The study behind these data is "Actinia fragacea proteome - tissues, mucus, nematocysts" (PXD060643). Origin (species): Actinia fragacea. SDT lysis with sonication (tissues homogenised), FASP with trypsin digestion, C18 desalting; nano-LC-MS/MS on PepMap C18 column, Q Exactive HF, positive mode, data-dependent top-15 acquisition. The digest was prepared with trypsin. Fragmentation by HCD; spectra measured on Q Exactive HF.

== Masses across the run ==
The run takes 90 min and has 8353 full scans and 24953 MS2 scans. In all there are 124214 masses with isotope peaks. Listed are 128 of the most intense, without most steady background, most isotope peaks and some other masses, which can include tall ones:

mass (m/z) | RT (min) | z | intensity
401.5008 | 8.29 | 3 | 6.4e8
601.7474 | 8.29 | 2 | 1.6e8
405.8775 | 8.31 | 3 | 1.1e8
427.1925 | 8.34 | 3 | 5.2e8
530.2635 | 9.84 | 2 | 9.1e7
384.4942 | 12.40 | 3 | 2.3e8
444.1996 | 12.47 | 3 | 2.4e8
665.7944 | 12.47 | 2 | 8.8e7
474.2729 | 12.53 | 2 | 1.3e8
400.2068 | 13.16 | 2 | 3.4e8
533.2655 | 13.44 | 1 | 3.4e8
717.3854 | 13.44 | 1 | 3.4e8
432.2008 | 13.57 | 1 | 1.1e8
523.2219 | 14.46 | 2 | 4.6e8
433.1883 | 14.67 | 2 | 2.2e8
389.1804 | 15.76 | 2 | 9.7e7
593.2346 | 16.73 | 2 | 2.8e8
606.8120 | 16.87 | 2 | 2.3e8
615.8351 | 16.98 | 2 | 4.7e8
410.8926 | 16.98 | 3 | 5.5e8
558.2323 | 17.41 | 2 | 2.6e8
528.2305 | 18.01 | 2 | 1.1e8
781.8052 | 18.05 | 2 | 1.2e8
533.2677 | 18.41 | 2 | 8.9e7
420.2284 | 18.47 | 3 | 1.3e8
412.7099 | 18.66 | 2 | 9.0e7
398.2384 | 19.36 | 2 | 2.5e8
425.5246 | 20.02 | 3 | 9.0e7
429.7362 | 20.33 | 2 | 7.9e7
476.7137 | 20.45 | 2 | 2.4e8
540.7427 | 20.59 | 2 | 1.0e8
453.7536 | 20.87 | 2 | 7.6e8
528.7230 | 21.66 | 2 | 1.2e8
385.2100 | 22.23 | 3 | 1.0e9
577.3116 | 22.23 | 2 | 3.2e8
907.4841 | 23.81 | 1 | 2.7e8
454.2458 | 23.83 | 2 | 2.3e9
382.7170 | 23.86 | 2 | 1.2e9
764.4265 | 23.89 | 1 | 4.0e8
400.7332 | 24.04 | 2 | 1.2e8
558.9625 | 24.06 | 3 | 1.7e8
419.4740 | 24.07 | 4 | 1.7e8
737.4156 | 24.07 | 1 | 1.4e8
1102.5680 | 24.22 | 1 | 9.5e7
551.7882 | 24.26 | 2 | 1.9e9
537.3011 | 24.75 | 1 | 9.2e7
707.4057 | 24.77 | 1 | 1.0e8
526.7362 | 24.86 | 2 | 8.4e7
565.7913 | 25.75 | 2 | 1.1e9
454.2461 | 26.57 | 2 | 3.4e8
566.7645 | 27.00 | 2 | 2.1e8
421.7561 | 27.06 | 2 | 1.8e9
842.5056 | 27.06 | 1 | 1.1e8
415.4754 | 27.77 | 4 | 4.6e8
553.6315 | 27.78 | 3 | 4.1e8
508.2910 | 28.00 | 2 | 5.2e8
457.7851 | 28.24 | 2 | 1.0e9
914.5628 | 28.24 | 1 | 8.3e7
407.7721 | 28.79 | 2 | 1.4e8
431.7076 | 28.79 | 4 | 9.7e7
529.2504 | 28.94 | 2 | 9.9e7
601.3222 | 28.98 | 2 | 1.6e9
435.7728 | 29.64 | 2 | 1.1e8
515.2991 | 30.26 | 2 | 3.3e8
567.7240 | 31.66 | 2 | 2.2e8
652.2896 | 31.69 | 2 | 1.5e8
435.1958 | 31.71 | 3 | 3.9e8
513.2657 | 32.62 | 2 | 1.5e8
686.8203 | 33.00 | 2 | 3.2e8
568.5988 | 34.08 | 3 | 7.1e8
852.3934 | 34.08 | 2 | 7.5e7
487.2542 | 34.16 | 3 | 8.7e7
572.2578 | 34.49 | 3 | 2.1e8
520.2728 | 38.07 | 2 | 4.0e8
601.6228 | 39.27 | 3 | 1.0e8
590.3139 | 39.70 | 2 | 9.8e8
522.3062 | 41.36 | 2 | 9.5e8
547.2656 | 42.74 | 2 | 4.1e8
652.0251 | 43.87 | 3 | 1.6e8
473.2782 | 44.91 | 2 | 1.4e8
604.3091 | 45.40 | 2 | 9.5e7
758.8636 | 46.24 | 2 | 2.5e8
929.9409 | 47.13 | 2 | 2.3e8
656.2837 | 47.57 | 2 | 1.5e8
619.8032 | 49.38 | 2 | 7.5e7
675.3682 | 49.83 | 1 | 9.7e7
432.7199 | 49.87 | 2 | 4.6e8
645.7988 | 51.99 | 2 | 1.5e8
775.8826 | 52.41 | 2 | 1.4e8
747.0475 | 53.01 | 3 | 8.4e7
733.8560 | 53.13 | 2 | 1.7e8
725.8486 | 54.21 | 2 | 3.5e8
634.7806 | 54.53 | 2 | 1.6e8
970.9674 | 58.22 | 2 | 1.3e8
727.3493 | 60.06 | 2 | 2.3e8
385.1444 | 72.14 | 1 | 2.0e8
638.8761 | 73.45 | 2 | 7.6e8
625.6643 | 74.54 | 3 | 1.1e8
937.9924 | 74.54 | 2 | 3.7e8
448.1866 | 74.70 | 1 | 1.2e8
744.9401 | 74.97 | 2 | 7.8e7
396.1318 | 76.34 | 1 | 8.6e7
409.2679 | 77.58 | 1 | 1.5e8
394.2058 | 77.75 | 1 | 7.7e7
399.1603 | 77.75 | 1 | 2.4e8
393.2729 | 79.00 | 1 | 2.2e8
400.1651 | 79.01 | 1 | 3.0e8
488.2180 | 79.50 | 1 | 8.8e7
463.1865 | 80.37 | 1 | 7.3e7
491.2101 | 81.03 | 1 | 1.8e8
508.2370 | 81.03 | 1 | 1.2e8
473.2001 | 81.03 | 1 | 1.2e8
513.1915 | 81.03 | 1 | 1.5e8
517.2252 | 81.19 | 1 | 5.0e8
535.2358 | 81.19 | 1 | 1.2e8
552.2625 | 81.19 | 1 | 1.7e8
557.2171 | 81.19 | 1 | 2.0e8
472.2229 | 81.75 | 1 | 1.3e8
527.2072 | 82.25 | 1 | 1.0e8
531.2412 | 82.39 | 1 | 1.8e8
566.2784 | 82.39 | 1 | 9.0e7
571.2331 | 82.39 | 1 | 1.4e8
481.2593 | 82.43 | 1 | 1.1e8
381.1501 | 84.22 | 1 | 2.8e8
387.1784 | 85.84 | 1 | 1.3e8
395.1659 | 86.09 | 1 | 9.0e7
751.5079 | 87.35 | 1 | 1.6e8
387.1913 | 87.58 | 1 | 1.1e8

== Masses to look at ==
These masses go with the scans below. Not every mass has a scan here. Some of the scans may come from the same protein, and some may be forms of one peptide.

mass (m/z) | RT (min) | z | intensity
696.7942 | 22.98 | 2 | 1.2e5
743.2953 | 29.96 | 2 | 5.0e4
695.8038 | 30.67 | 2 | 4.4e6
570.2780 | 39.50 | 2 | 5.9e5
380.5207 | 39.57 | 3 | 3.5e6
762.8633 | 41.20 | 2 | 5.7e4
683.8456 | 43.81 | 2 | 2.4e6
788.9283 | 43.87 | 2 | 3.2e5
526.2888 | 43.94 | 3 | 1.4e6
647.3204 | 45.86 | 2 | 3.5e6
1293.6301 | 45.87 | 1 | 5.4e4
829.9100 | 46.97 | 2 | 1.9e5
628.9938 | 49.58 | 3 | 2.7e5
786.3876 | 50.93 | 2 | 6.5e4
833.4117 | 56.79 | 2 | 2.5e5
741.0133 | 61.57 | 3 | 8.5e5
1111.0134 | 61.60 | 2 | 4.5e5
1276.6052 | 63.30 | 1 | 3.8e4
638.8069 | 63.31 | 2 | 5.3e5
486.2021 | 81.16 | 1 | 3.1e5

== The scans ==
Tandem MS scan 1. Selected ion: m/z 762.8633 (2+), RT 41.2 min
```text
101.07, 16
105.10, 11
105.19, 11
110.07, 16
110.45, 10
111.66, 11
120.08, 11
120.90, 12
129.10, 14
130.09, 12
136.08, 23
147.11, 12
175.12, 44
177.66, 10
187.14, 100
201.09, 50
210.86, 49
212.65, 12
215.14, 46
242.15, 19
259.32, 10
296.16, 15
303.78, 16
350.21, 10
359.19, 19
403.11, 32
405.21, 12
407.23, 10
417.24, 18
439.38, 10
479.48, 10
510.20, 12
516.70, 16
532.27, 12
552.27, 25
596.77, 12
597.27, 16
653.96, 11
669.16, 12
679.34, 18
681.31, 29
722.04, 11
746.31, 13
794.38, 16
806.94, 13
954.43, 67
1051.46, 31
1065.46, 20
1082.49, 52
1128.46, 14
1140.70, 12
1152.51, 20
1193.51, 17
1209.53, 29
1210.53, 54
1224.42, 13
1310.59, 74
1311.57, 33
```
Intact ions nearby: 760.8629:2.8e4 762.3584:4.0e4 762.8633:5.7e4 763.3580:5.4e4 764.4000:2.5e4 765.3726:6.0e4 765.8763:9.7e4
Match: unknown

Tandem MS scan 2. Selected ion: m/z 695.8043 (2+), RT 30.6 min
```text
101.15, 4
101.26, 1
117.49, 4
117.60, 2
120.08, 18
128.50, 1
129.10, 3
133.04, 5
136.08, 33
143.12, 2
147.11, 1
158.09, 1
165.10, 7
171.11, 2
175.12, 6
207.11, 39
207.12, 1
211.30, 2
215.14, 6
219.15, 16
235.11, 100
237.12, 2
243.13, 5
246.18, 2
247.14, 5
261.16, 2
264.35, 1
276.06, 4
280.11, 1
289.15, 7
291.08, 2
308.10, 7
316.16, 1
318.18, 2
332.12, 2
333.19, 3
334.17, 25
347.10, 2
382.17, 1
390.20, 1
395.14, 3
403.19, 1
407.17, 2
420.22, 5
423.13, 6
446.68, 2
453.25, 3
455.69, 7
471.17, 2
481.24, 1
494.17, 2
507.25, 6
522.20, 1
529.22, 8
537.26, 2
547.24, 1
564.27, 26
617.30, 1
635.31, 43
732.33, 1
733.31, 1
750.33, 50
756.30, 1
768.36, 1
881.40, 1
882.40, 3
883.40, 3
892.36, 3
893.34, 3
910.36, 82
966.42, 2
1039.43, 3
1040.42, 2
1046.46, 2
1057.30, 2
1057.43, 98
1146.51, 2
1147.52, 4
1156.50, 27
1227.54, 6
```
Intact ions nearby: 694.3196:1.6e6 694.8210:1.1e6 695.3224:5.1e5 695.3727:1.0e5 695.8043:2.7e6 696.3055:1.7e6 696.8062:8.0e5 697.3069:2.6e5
Match: YAVFC[Carbamidomethyl]DAGSSGTR
Match probability: 0.99
Other possibilities: -
Source protein: a variant or close relative of Ectonucleoside triphosphate diphosphohydrolase 1-like (LOC116307079, A0A6P8IZV8, Actinia tenebrosa)
Ions assigned: y1 175.12, y3 333.19, y4 420.22, y5 507.25, y6 564.27, y7 635.31, y8 750.33, y9 910.36, y9^2+ 455.69, y10 1057.43, y10^2+ 529.22, y11 1156.50, y12 1227.54, b2 235.11, b3 334.17, b4 481.24, b6 756.30, y1-NH3 158.09, y4-NH3 403.19, y6-NH3 547.24, y7-H2O 617.30, y8-H2O 732.33, y8-NH3 733.31, y9-H2O 892.36, y9-NH3 893.34, y9-H2O^2+ 446.68, y10-H2O 1039.43, b3-H2O 316.16, b10-H2O 1040.42, a2 207.11, a4 453.25, AV-CO internal 143.12, AV internal 171.11, VF-CO internal 219.15, VF internal 247.14, C[Carbamidomethyl]D internal 276.06, FC[Carbamidomethyl]-CO internal 280.11, FC[Carbamidomethyl] internal 308.10, AVF internal 318.18, C[Carbamidomethyl]DA internal 347.10, VFC[Carbamidomethyl] internal 407.17, FC[Carbamidomethyl]D internal 423.13, FC[Carbamidomethyl]DA internal 494.17, VFC[Carbamidomethyl]D internal 522.20, F immonium 120.08, C(cam) immonium 133.04, Y immonium 136.08

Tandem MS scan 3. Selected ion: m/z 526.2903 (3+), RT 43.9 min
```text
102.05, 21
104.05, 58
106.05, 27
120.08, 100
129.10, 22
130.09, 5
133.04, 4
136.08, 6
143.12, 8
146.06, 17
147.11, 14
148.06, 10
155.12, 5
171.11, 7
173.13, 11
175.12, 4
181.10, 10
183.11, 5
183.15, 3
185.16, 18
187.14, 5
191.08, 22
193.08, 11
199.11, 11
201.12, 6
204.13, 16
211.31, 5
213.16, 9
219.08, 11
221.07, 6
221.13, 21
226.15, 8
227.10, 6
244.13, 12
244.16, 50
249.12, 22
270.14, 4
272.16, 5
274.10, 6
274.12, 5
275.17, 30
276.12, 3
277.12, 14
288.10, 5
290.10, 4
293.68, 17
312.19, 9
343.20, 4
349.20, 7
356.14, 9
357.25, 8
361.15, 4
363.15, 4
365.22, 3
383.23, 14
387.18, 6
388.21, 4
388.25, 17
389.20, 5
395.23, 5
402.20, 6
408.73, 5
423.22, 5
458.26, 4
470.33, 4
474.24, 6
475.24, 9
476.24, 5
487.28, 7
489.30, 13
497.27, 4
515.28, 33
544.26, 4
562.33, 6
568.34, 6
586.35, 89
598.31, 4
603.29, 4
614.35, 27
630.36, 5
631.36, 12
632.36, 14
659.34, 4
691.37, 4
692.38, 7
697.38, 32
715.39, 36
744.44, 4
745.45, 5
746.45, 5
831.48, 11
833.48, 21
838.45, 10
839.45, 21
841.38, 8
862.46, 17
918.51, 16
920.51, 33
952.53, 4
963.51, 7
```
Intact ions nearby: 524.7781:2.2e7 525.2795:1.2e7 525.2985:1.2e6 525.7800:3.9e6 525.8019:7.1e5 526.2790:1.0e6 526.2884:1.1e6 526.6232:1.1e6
Match: KDSALVTFEPTLAGK
Match probability: 0.99
Other possibilities: -
Source protein: Ectonucleoside triphosphate diphosphohydrolase 1-like (LOC116307079, A0A6P8IZV8, Actinia tenebrosa)
Ions assigned: y1 147.11, y2 204.13, y3 275.17, y4 388.25, y5 489.30, y6 586.35, y6^2+ 293.68, y9 963.51, b2 244.13, b4 402.20, b5 515.28, b6 614.35, b7 715.39, b8 862.46, y1-H2O 129.10, y1-NH3 130.09, y6-H2O 568.34, b2-NH3 227.10, b5-H2O 497.27, b7-H2O 697.38, b7-H2O^2+ 349.20, b8-NH3^2+ 423.22, a5 487.28, SAL internal 272.16, DSA internal 274.10, PTL internal 312.19, TLAG internal 343.20, PTLA internal 383.23, E immonium 102.05, F immonium 120.08

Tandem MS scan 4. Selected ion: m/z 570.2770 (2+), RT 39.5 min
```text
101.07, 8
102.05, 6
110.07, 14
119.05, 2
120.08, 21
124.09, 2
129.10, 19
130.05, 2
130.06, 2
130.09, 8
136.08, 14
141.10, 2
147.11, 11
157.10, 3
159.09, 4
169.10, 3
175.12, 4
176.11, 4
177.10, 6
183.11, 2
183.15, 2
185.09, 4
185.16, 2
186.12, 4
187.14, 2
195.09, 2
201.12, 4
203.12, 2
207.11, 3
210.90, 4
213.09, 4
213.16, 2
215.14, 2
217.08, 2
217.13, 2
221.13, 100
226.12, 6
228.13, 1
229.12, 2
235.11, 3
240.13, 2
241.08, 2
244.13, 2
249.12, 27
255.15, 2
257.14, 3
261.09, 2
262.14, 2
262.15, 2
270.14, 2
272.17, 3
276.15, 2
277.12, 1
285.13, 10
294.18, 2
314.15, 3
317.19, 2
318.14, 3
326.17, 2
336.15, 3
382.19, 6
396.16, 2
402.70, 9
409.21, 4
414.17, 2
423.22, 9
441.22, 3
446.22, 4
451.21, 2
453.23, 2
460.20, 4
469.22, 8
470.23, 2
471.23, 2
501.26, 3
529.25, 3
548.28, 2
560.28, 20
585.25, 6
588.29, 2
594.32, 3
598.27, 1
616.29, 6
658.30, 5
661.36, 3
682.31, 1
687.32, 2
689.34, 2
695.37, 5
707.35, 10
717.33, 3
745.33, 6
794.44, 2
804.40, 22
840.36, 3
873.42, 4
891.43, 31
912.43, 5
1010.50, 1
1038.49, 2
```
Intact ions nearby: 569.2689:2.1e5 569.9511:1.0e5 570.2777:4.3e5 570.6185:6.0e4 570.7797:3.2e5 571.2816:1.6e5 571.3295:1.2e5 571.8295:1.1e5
Match: TFSPFHFEK
Match probability: 0.99
Other possibilities: -
Source protein: a variant or close relative of Ectonucleoside triphosphate diphosphohydrolase 1-like (LOC116307079, A0A6P8IZV8, Actinia tenebrosa)
Ions assigned: y1 147.11, y2 276.15, y3 423.22, y4 560.28, y5 707.35, y6 804.40, y6^2+ 402.70, y7 891.43, y7^2+ 446.22, y8 1038.49, b2 249.12, b3 336.15, b6 717.33, y1-H2O 129.10, y1-NH3 130.09, y5-H2O 689.34, y7-H2O 873.42, b3-H2O 318.14, a2 221.13, SP-CO internal 157.10, SP internal 185.09, FS-CO internal 207.11, FS internal 235.11, FH-CO internal 257.14, FE internal 277.12, FH internal 285.13, PFH internal 382.19, HFE-H2O internal 396.16, HFE internal 414.17, SPFH internal 469.22, PFHF internal 529.25, PFHFE internal 658.30, E immonium 102.05, H immonium 110.07, F immonium 120.08

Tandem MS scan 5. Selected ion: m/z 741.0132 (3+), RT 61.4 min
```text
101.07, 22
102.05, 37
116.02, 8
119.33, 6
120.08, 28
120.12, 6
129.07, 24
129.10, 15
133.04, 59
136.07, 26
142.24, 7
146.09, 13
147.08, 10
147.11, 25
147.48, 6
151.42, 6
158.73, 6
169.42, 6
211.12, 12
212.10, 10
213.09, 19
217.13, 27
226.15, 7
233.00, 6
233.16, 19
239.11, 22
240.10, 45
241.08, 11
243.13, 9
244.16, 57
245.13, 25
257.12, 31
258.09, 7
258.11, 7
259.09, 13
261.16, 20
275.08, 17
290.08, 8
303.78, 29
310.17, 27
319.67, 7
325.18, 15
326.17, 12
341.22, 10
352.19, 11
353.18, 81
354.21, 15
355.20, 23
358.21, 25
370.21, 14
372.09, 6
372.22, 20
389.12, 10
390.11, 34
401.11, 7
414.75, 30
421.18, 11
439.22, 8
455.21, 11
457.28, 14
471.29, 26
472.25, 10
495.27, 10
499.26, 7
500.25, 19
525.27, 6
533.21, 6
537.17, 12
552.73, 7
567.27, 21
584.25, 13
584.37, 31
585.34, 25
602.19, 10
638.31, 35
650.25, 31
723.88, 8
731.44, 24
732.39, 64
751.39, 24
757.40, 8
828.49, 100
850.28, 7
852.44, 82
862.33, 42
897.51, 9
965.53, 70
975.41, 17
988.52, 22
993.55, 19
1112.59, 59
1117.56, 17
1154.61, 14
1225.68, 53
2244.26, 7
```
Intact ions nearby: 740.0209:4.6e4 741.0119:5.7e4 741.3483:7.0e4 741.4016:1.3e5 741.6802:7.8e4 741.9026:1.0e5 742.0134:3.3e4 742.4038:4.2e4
Match: IFC[Carbamidomethyl]NDPDIEEC[Carbamidomethyl]PFIVQPK
Match probability: 0.99
Other possibilities: -
Source protein: Ectonucleoside triphosphate diphosphohydrolase 1-like (LOC116307079, A0A6P8IZV8, Actinia tenebrosa)
Ions assigned: y1 147.11, y2 244.16, y3 372.22, y4 471.29, y5 584.37, y6 731.44, y7 828.49, y7^2+ 414.75, y8 988.52, y9 1117.56, b2 261.16, b3 421.18, b5 650.25, b7 862.33, b8 975.41, y1-H2O 129.10, y2-H2O 226.15, y3-H2O 354.21, y3-NH3 355.20, a2 233.16, VQP internal 325.18, PDI internal 326.17, IVQ internal 341.22, PFI internal 358.21, C[Carbamidomethyl]ND internal 390.11, PDIE internal 455.21, PFIV internal 457.28, FC[Carbamidomethyl]ND internal 537.17, PDIEE internal 584.25, PFIVQ internal 585.34, Q immonium 101.07, E immonium 102.05, F immonium 120.08, C(cam) immonium 133.04

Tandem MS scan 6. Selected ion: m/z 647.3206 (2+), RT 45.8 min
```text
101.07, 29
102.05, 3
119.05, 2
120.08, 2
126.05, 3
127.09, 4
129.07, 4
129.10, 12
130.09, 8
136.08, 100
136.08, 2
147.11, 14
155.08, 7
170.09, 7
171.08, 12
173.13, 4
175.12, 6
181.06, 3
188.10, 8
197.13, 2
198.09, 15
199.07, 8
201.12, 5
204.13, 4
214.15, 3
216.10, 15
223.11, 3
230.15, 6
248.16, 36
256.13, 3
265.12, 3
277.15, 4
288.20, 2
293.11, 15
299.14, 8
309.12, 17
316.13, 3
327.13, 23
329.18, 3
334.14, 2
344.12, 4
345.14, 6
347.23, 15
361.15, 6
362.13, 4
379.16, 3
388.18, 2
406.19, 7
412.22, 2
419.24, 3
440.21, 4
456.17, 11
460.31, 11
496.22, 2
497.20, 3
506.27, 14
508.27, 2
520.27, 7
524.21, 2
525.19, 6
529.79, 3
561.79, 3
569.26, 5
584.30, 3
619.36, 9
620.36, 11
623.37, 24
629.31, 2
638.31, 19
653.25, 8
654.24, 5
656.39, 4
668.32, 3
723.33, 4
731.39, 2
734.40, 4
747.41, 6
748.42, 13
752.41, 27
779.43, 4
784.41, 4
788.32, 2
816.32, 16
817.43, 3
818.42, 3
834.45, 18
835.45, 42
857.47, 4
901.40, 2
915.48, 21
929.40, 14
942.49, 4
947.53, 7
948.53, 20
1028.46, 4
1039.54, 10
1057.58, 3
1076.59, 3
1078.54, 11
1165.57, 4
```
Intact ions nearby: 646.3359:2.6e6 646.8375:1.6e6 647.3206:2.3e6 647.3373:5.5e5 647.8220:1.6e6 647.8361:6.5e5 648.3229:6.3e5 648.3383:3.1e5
Match: QSYYEYLVTK
Match probability: 0.99
Other possibilities: -
Source protein: Ectonucleoside triphosphate diphosphohydrolase 1-like (LOC116307079, A0A6P8IZV8, Actinia tenebrosa)
Ions assigned: y1 147.11, y2 248.16, y3 347.23, y4 460.31, y5 623.37, y6 752.41, y7 915.48, y8 1078.54, y9 1165.57, b2 216.10, b3 379.16, y1-H2O 129.10, y1-NH3 130.09, y2-H2O 230.15, y6-H2O 734.40, b2-H2O 198.09, b2-NH3 199.07, b3-H2O 361.15, b3-NH3 362.13, b4-H2O 524.21, b4-NH3 525.19, b5-H2O 653.25, b5-NH3 654.24, b6-H2O 816.32, b7-H2O 929.40, b8-H2O 1028.46, a1 101.07, a2 188.10, prec-H2O^2+ 638.31, VT-CO internal 173.13, VT internal 201.12, YE-CO internal 265.12, YL internal 277.15, YE internal 293.11, EYL-H2O internal 388.18, EYL internal 406.19, YYE internal 456.17, YEYL internal 569.26, E immonium 102.05, Y immonium 136.08
Probably mixed in: ESQLSQISMLR (2+), giving y1 175.12, y2 288.20, b3 345.14, y3 419.24, y4 506.27, y5 619.36, y6 747.41, y7 834.45, y8 947.53

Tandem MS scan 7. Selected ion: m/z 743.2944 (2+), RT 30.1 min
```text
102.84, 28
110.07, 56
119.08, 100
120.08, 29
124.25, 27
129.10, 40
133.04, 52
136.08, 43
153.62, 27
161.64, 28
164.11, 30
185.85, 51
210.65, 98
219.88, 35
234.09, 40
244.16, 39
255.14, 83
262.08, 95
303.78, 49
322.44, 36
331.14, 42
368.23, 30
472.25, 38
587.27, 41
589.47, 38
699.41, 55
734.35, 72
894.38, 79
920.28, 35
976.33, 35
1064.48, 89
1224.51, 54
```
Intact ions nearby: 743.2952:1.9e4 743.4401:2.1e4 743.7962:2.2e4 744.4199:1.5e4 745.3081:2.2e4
Match: TC[Carbamidomethyl]C[Carbamidomethyl]GLC[Carbamidomethyl]FDNNPK
Match probability: 0.99
Other possibilities: -
Source protein: Tyrosinase-like protein tyr-3 (LOC116290072, A0A6P8HCX4, Actinia tenebrosa)
Ions assigned: y2 244.16, y4 472.25, y5 587.27, y6 734.35, y7 894.38, y9 1064.48, y10 1224.51, b2 262.08, y1-H2O 129.10, a2 234.09, C[Carbamidomethyl]GL internal 331.14, F immonium 120.08, C(cam) immonium 133.04

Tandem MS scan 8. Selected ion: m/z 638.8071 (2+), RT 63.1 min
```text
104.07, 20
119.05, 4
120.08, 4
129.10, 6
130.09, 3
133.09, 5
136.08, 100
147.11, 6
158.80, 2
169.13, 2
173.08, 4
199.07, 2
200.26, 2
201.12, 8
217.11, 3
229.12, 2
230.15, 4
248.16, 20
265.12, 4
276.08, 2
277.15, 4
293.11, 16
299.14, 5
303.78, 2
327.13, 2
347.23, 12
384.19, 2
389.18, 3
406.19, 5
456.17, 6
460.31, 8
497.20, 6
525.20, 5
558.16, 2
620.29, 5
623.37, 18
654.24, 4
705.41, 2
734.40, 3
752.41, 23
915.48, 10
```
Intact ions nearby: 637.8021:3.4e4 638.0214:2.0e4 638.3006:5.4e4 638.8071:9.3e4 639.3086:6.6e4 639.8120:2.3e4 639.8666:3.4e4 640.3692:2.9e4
Against scan 6, the neutral mass is about 17.03 Da lighter. Recurring here: that scan's y1, y2, y3, y4, y5, y6 and y7. Moved by the same mass: that scan's b2 to 199.07.
Match: [Gln->pyro-Glu]-QSYYEYLVTK
Match probability: 0.99
Other possibilities: -
Source protein: Ectonucleoside triphosphate diphosphohydrolase 1-like (LOC116307079, A0A6P8IZV8, Actinia tenebrosa)
Ions assigned: y1 147.11, y2 248.16, y3 347.23, y4 460.31, y5 623.37, y6 752.41, y7 915.48, b2 199.07, b4 525.20, b5 654.24, y1-H2O 129.10, y1-NH3 130.09, y2-H2O 230.15, y6-H2O 734.40, a4 497.20, VT internal 201.12, YE-CO internal 265.12, YL internal 277.15, YE internal 293.11, YY-CO internal 299.14, YY internal 327.13, EYL internal 406.19, YYE internal 456.17, Y immonium 136.08

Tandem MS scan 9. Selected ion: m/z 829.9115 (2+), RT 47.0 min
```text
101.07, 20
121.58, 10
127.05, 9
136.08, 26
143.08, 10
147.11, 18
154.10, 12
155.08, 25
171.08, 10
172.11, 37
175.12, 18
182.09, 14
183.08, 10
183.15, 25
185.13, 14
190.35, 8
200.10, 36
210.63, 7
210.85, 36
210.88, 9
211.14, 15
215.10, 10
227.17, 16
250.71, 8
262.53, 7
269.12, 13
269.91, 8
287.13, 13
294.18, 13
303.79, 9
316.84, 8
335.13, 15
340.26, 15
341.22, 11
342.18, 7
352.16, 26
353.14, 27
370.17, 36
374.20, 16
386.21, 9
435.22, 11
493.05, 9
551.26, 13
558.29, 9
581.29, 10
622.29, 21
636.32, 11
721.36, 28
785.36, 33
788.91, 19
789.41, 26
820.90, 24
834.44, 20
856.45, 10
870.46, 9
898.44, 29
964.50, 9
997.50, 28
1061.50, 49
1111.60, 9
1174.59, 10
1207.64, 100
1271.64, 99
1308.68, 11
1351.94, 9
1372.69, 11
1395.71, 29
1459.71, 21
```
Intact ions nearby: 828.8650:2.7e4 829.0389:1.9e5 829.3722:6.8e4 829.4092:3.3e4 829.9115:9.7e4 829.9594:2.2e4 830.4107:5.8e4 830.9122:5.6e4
Match: QASTPIYLYATAGM[Oxidation]R
Match probability: 0.99
Other possibilities: -
Source protein: Ectonucleoside triphosphate diphosphohydrolase 1-like (LOC116307079, A0A6P8IZV8, Actinia tenebrosa)
Ions assigned: y1 175.12, y5 551.26, y6 622.29, y7 785.36, y8 898.44, y9 1061.50, y10 1174.59, y11 1271.64, y11^2+ 636.32, y12 1372.69, y13 1459.71, b2 200.10, b3 287.13, y4-CH4SO 386.21, y6-CH4SO 558.29, y8-CH4SO 834.44, y9-CH4SO 997.50, y11-CH4SO 1207.64, y12-CH4SO 1308.68, y13-CH4SO 1395.71, y13-H2O^2+ 721.36, b2-H2O 182.09, b2-NH3 183.08, b3-H2O 269.12, b4-H2O 370.17, b6-NH3 581.29, b8-H2O 856.45, a1 101.07, a2 172.11, prec-H2O^2+ 820.90, PI-CO internal 183.15, PI internal 211.14, PIY internal 374.20, Y immonium 136.08

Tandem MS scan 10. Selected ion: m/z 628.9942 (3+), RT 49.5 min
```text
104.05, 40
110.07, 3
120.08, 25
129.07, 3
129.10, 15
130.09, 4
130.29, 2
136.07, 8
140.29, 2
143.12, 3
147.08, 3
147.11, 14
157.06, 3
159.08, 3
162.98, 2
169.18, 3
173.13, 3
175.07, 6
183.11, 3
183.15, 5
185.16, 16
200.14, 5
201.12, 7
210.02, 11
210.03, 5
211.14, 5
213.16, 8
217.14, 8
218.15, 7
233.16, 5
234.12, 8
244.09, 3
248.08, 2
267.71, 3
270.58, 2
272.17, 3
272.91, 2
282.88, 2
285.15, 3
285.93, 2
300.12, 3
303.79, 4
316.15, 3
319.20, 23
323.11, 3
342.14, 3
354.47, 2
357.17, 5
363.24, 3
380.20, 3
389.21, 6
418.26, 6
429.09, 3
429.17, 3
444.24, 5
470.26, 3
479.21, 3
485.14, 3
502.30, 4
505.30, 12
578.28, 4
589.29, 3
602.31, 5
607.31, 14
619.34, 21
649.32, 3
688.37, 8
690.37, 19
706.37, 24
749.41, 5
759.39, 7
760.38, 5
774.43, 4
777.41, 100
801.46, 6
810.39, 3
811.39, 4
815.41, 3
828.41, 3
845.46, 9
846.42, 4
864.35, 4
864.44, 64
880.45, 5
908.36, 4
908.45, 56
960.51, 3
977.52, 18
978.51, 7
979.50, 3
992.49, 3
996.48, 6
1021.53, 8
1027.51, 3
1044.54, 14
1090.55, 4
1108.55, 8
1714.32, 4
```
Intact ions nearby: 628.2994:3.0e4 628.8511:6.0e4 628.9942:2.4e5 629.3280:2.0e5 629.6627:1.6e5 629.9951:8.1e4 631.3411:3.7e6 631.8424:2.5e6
Match: KSDIYVAMLSSANSVTAK
Match probability: 0.99
Other possibilities: -
Source protein: Rab GDP dissociation inhibitor (LOC116301660, A0A6P8IIN4, Actinia tenebrosa)
Ions assigned: y1 147.11, y2 218.15, y3 319.20, y4 418.26, y5 505.30, y6 619.34, y7 690.37, y9 864.44, y10 977.52, b4 444.24, b5 607.31, b6 706.37, b7 777.41, b7^2+ 389.21, b8 908.45, b9 1021.53, y1-H2O 129.10, y1-NH3 130.09, y2-H2O 200.14, y2-NH3 201.12, y6-NH3 602.31, y9-H2O 846.42, b5-H2O 589.29, b7-H2O 759.39, b7-NH3 760.38, b7-H2O^2+ 380.20, b10-H2O 1090.55, a7 749.41, a8 880.45, SS-CO internal 147.08, SS-H2O internal 157.06, SA internal 159.08, SS internal 175.07, SDI internal 316.15, SDIY internal 479.21, M immonium 104.05, Y immonium 136.07

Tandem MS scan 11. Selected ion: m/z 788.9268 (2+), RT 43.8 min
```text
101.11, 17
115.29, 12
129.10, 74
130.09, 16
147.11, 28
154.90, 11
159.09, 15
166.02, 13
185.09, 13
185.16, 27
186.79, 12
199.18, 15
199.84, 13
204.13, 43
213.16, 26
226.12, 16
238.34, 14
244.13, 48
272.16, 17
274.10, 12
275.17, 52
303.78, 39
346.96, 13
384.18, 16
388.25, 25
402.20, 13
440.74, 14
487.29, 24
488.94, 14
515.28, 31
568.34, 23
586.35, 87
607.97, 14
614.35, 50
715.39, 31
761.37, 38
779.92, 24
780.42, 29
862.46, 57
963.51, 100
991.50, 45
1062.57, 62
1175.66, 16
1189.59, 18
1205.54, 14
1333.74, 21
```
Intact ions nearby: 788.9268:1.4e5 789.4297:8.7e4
Same neutral mass as scan 3, in a different charge state and at about the same time. Recurring here: scan 3's b7, b8, y1, y2, y3, y4, y6 and y9.
Match: KDSALVTFEPTLAGK
Match probability: 0.99
Other possibilities: -
Source protein: Ectonucleoside triphosphate diphosphohydrolase 1-like (LOC116307079, A0A6P8IZV8, Actinia tenebrosa)
Ions assigned: y1 147.11, y2 204.13, y3 275.17, y4 388.25, y6 586.35, y9 963.51, y10 1062.57, y11 1175.66, y13 1333.74, b2 244.13, b4 402.20, b5 515.28, b6 614.35, b7 715.39, b8 862.46, b9 991.50, b11 1189.59, y1-H2O 129.10, y1-NH3 130.09, y6-H2O 568.34, b2-H2O 226.12, b4-H2O 384.18, a1 101.11, a5 487.29, prec-H2O^2+ 779.92, prec-NH3^2+ 780.42, LV-CO internal 185.16, LV internal 213.16, SAL internal 272.16, DSA internal 274.10

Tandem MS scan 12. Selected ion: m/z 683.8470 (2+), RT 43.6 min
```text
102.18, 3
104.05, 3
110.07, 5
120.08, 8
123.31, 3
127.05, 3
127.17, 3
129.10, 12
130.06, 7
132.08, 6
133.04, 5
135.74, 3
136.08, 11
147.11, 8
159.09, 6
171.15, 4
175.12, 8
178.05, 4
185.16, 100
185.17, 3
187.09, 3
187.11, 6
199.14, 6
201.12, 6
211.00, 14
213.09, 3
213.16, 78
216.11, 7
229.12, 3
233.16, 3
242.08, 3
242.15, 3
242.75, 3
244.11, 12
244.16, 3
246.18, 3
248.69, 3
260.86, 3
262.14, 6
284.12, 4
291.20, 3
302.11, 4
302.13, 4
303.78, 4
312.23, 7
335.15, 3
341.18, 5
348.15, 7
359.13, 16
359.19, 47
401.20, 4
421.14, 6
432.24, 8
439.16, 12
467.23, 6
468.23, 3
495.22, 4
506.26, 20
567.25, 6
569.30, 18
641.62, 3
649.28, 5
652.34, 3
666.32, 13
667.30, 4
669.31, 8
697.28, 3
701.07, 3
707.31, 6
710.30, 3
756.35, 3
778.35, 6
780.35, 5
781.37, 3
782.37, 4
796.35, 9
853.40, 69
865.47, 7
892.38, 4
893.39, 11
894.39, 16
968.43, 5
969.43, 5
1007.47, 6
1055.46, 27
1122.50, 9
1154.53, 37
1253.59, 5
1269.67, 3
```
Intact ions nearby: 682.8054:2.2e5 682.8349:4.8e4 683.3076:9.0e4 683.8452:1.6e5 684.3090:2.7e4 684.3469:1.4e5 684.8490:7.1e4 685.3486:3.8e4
Match: IVVSDPSYFPDK
Match probability: 0.99
Other possibilities: -
Source protein: Rab GDP dissociation inhibitor (LOC116301660, A0A6P8IIN4, Actinia tenebrosa)
Ions assigned: y1 147.11, y2 262.14, y3 359.19, y4 506.26, y5 669.31, y6 756.35, y7 853.40, y8 968.43, y9 1055.46, y10 1154.53, y11 1253.59, b2 213.16, b3 312.23, y1-H2O 129.10, y3-H2O 341.18, a2 185.16, VV-CO internal 171.15, VS internal 187.11, VV internal 199.14, DP internal 213.09, VSD-H2O internal 284.12, VSD internal 302.13, PSY internal 348.15, VVSD internal 401.20, PSYF internal 495.22, F immonium 120.08, Y immonium 136.08, y8 isotope 969.43
Probably mixed in: GWDINASDVAC[Carbamidomethyl]R (2+), giving y1 175.12, b2 244.11, y2 335.15, b3 359.13, y6 707.31, y7 778.35, y8 892.38

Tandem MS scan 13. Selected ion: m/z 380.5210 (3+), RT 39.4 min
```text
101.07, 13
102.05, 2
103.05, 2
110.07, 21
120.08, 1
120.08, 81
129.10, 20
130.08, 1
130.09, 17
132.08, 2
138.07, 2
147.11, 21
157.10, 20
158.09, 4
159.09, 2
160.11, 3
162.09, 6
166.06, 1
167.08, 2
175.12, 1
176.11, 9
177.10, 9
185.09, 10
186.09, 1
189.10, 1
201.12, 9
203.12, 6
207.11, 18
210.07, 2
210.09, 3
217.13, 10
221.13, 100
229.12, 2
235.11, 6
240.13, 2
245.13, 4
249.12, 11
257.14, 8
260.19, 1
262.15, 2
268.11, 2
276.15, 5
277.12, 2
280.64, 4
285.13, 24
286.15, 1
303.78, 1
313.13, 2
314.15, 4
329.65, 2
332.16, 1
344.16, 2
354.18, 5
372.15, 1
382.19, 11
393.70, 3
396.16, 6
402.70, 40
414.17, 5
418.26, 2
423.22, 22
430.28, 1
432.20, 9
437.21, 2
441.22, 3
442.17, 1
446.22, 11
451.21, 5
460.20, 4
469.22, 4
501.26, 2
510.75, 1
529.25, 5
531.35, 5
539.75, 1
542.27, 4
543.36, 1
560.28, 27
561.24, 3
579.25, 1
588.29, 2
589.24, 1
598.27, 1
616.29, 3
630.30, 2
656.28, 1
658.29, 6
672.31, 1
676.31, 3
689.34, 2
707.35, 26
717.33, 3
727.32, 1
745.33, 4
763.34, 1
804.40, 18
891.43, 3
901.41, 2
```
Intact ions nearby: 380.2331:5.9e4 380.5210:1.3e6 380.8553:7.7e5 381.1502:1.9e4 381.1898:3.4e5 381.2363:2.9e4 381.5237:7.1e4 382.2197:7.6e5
Same neutral mass as scan 4, in a different charge state and at about the same time. The peaks in common include scan 4's y2, y3, y4, y5, y6, y6^2+, y7 and y7^2+.
Match: TFSPFHFEK
Match probability: 0.99
Other possibilities: -
Source protein: a variant or close relative of Ectonucleoside triphosphate diphosphohydrolase 1-like (LOC116307079, A0A6P8IZV8, Actinia tenebrosa)
Ions assigned: y1 147.11, y2 276.15, y3 423.22, y4 560.28, y4^2+ 280.64, y5 707.35, y5^2+ 354.18, y6 804.40, y6^2+ 402.70, y7 891.43, y7^2+ 446.22, b2 249.12, b6 717.33, y1-H2O 129.10, y1-NH3 130.09, y4-H2O 542.27, y5-H2O 689.34, y6-H2O^2+ 393.70, y7-H2O^2+ 437.21, y8-H2O^2+ 510.75, a2 221.13, SP-CO internal 157.10, SP-H2O internal 167.08, SP internal 185.09, FS-CO internal 207.11, PF-CO internal 217.13, FS internal 235.11, PF internal 245.13, FH-CO internal 257.14, FE internal 277.12, FH internal 285.13, FSP-H2O internal 314.15, FSP internal 332.16, PFH internal 382.19, HFE-H2O internal 396.16, HFE internal 414.17, FHF internal 432.20, SPFH internal 469.22, PFHF internal 529.25, FHFE internal 561.24, PFHFE internal 658.29, E immonium 102.05, H immonium 110.07, F immonium 120.08

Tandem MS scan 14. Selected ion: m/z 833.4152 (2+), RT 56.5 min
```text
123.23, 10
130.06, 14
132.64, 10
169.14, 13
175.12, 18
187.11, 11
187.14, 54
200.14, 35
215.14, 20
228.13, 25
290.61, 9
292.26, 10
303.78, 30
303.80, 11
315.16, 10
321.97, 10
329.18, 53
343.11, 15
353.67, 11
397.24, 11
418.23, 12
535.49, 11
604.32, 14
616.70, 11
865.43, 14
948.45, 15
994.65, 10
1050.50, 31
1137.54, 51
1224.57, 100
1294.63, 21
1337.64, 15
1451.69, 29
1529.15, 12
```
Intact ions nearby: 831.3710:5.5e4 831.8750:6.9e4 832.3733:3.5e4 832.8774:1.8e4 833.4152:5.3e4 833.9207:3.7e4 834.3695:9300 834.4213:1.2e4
Match: unassigned

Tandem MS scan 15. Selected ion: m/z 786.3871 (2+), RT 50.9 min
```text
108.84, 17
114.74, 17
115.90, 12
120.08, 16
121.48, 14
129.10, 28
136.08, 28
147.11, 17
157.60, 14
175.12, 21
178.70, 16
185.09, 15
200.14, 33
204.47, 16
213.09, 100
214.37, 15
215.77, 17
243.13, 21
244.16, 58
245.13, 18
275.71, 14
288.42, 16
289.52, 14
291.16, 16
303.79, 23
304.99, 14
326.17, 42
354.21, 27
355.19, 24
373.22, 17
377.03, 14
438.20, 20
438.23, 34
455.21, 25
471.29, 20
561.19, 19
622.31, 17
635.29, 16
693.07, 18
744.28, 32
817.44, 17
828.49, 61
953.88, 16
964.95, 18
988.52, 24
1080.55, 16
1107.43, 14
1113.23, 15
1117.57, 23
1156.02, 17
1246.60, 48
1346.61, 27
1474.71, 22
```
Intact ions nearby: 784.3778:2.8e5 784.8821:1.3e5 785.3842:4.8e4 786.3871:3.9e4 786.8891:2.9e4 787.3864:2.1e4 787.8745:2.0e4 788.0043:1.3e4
Relative to scan 5, this peptide measures about 649.26 Da lighter. The peaks in common include that scan's y1, y2, y4, y7, y8 and y9.
Match: PDIEEC[Carbamidomethyl]PFIVQPK
Match probability: 0.99
Other possibilities: -
Source protein: Ectonucleoside triphosphate diphosphohydrolase 1-like (LOC116307079, A0A6P8IZV8, Actinia tenebrosa)
Ions assigned: y1 147.11, y2 244.16, y4 471.29, y7 828.49, y8 988.52, y9 1117.57, y10 1246.60, y12 1474.71, b2 213.09, b3 326.17, b4 455.21, b6 744.28, y1-H2O 129.10, y3-H2O 354.21, y3-NH3 355.19, a2 185.09, IE internal 243.13, PF internal 245.13, F immonium 120.08

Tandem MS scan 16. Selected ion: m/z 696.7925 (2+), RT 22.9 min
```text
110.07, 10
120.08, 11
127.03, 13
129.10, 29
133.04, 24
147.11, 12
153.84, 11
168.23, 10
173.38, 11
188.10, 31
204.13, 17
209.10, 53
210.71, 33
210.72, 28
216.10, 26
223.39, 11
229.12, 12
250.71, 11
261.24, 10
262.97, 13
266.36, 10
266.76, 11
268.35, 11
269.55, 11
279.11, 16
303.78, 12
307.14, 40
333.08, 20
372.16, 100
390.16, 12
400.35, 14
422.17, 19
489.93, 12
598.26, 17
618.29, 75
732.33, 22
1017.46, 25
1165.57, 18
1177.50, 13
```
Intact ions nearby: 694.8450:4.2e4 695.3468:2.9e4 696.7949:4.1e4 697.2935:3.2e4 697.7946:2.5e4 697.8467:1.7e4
Match: NTC[Carbamidomethyl]ADVNPVDC[Carbamidomethyl]K
Match probability: 0.99
Other possibilities: -
Source protein: Tyrosinase-like protein tyr-3 (LOC116290072, A0A6P8HCX4, Actinia tenebrosa)
Ions assigned: y1 147.11, y2 307.14, y3 422.17, y5 618.29, y6 732.33, y9 1017.46, y10 1177.50, b2 216.10, y1-H2O 129.10, a2 188.10, C(cam) immonium 133.04

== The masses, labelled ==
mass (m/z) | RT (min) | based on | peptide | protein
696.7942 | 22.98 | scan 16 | NTC[Carbamidomethyl]ADVNPVDC[Carbamidomethyl]K | Tyrosinase-like protein tyr-3 (A0A6P8HCX4)
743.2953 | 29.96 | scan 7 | TC[Carbamidomethyl]C[Carbamidomethyl]GLC[Carbamidomethyl]FDNNPK | Tyrosinase-like protein tyr-3 (A0A6P8HCX4)
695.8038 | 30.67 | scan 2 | YAVFC[Carbamidomethyl]DAGSSGTR | a variant or close relative of Ectonucleoside triphosphate diphosphohydrolase 1-like (A0A6P8IZV8)
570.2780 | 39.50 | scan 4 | TFSPFHFEK | a variant or close relative of Ectonucleoside triphosphate diphosphohydrolase 1-like (A0A6P8IZV8)
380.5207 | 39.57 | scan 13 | TFSPFHFEK | a variant or close relative of Ectonucleoside triphosphate diphosphohydrolase 1-like (A0A6P8IZV8)
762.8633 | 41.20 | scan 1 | unknown | -
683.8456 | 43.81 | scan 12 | IVVSDPSYFPDK | Rab GDP dissociation inhibitor (A0A6P8IIN4)
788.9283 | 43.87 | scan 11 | KDSALVTFEPTLAGK | Ectonucleoside triphosphate diphosphohydrolase 1-like (A0A6P8IZV8)
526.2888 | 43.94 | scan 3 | KDSALVTFEPTLAGK | Ectonucleoside triphosphate diphosphohydrolase 1-like (A0A6P8IZV8)
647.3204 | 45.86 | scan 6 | QSYYEYLVTK | Ectonucleoside triphosphate diphosphohydrolase 1-like (A0A6P8IZV8)
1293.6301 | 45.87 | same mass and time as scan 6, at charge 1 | QSYYEYLVTK | Ectonucleoside triphosphate diphosphohydrolase 1-like (A0A6P8IZV8)
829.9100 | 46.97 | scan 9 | QASTPIYLYATAGM[Oxidation]R | Ectonucleoside triphosphate diphosphohydrolase 1-like (A0A6P8IZV8)
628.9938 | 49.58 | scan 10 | KSDIYVAMLSSANSVTAK | Rab GDP dissociation inhibitor (A0A6P8IIN4)
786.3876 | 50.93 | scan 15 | PDIEEC[Carbamidomethyl]PFIVQPK | Ectonucleoside triphosphate diphosphohydrolase 1-like (A0A6P8IZV8)
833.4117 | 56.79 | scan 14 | unknown | -
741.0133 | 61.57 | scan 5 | IFC[Carbamidomethyl]NDPDIEEC[Carbamidomethyl]PFIVQPK | Ectonucleoside triphosphate diphosphohydrolase 1-like (A0A6P8IZV8)
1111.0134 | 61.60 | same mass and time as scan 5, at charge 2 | IFC[Carbamidomethyl]NDPDIEEC[Carbamidomethyl]PFIVQPK | Ectonucleoside triphosphate diphosphohydrolase 1-like (A0A6P8IZV8)
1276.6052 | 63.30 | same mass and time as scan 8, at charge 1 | [Gln->pyro-Glu]-QSYYEYLVTK | Ectonucleoside triphosphate diphosphohydrolase 1-like (A0A6P8IZV8)
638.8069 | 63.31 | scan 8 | [Gln->pyro-Glu]-QSYYEYLVTK | Ectonucleoside triphosphate diphosphohydrolase 1-like (A0A6P8IZV8)
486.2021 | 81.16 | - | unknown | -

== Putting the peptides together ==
- Scans 2, 3, 4, 5, 6, 8, 9, 11, 13 and 15: 7 peptides of Ectonucleoside triphosphate diphosphohydrolase 1-like (LOC116307079, A0A6P8IZV8, Actinia tenebrosa) or of its close relatives.
- Scans 7 and 16: 2 peptides of Tyrosinase-like protein tyr-3 (LOC116290072, A0A6P8HCX4, Actinia tenebrosa). These scans cover residues 111-122 and 139-150 of its 186 residues.
- Scans 10 and 12: 2 peptides of Rab GDP dissociation inhibitor (LOC116301660, A0A6P8IIN4, Actinia tenebrosa). These scans cover residues 279-290 and 329-346 of its 442 residues.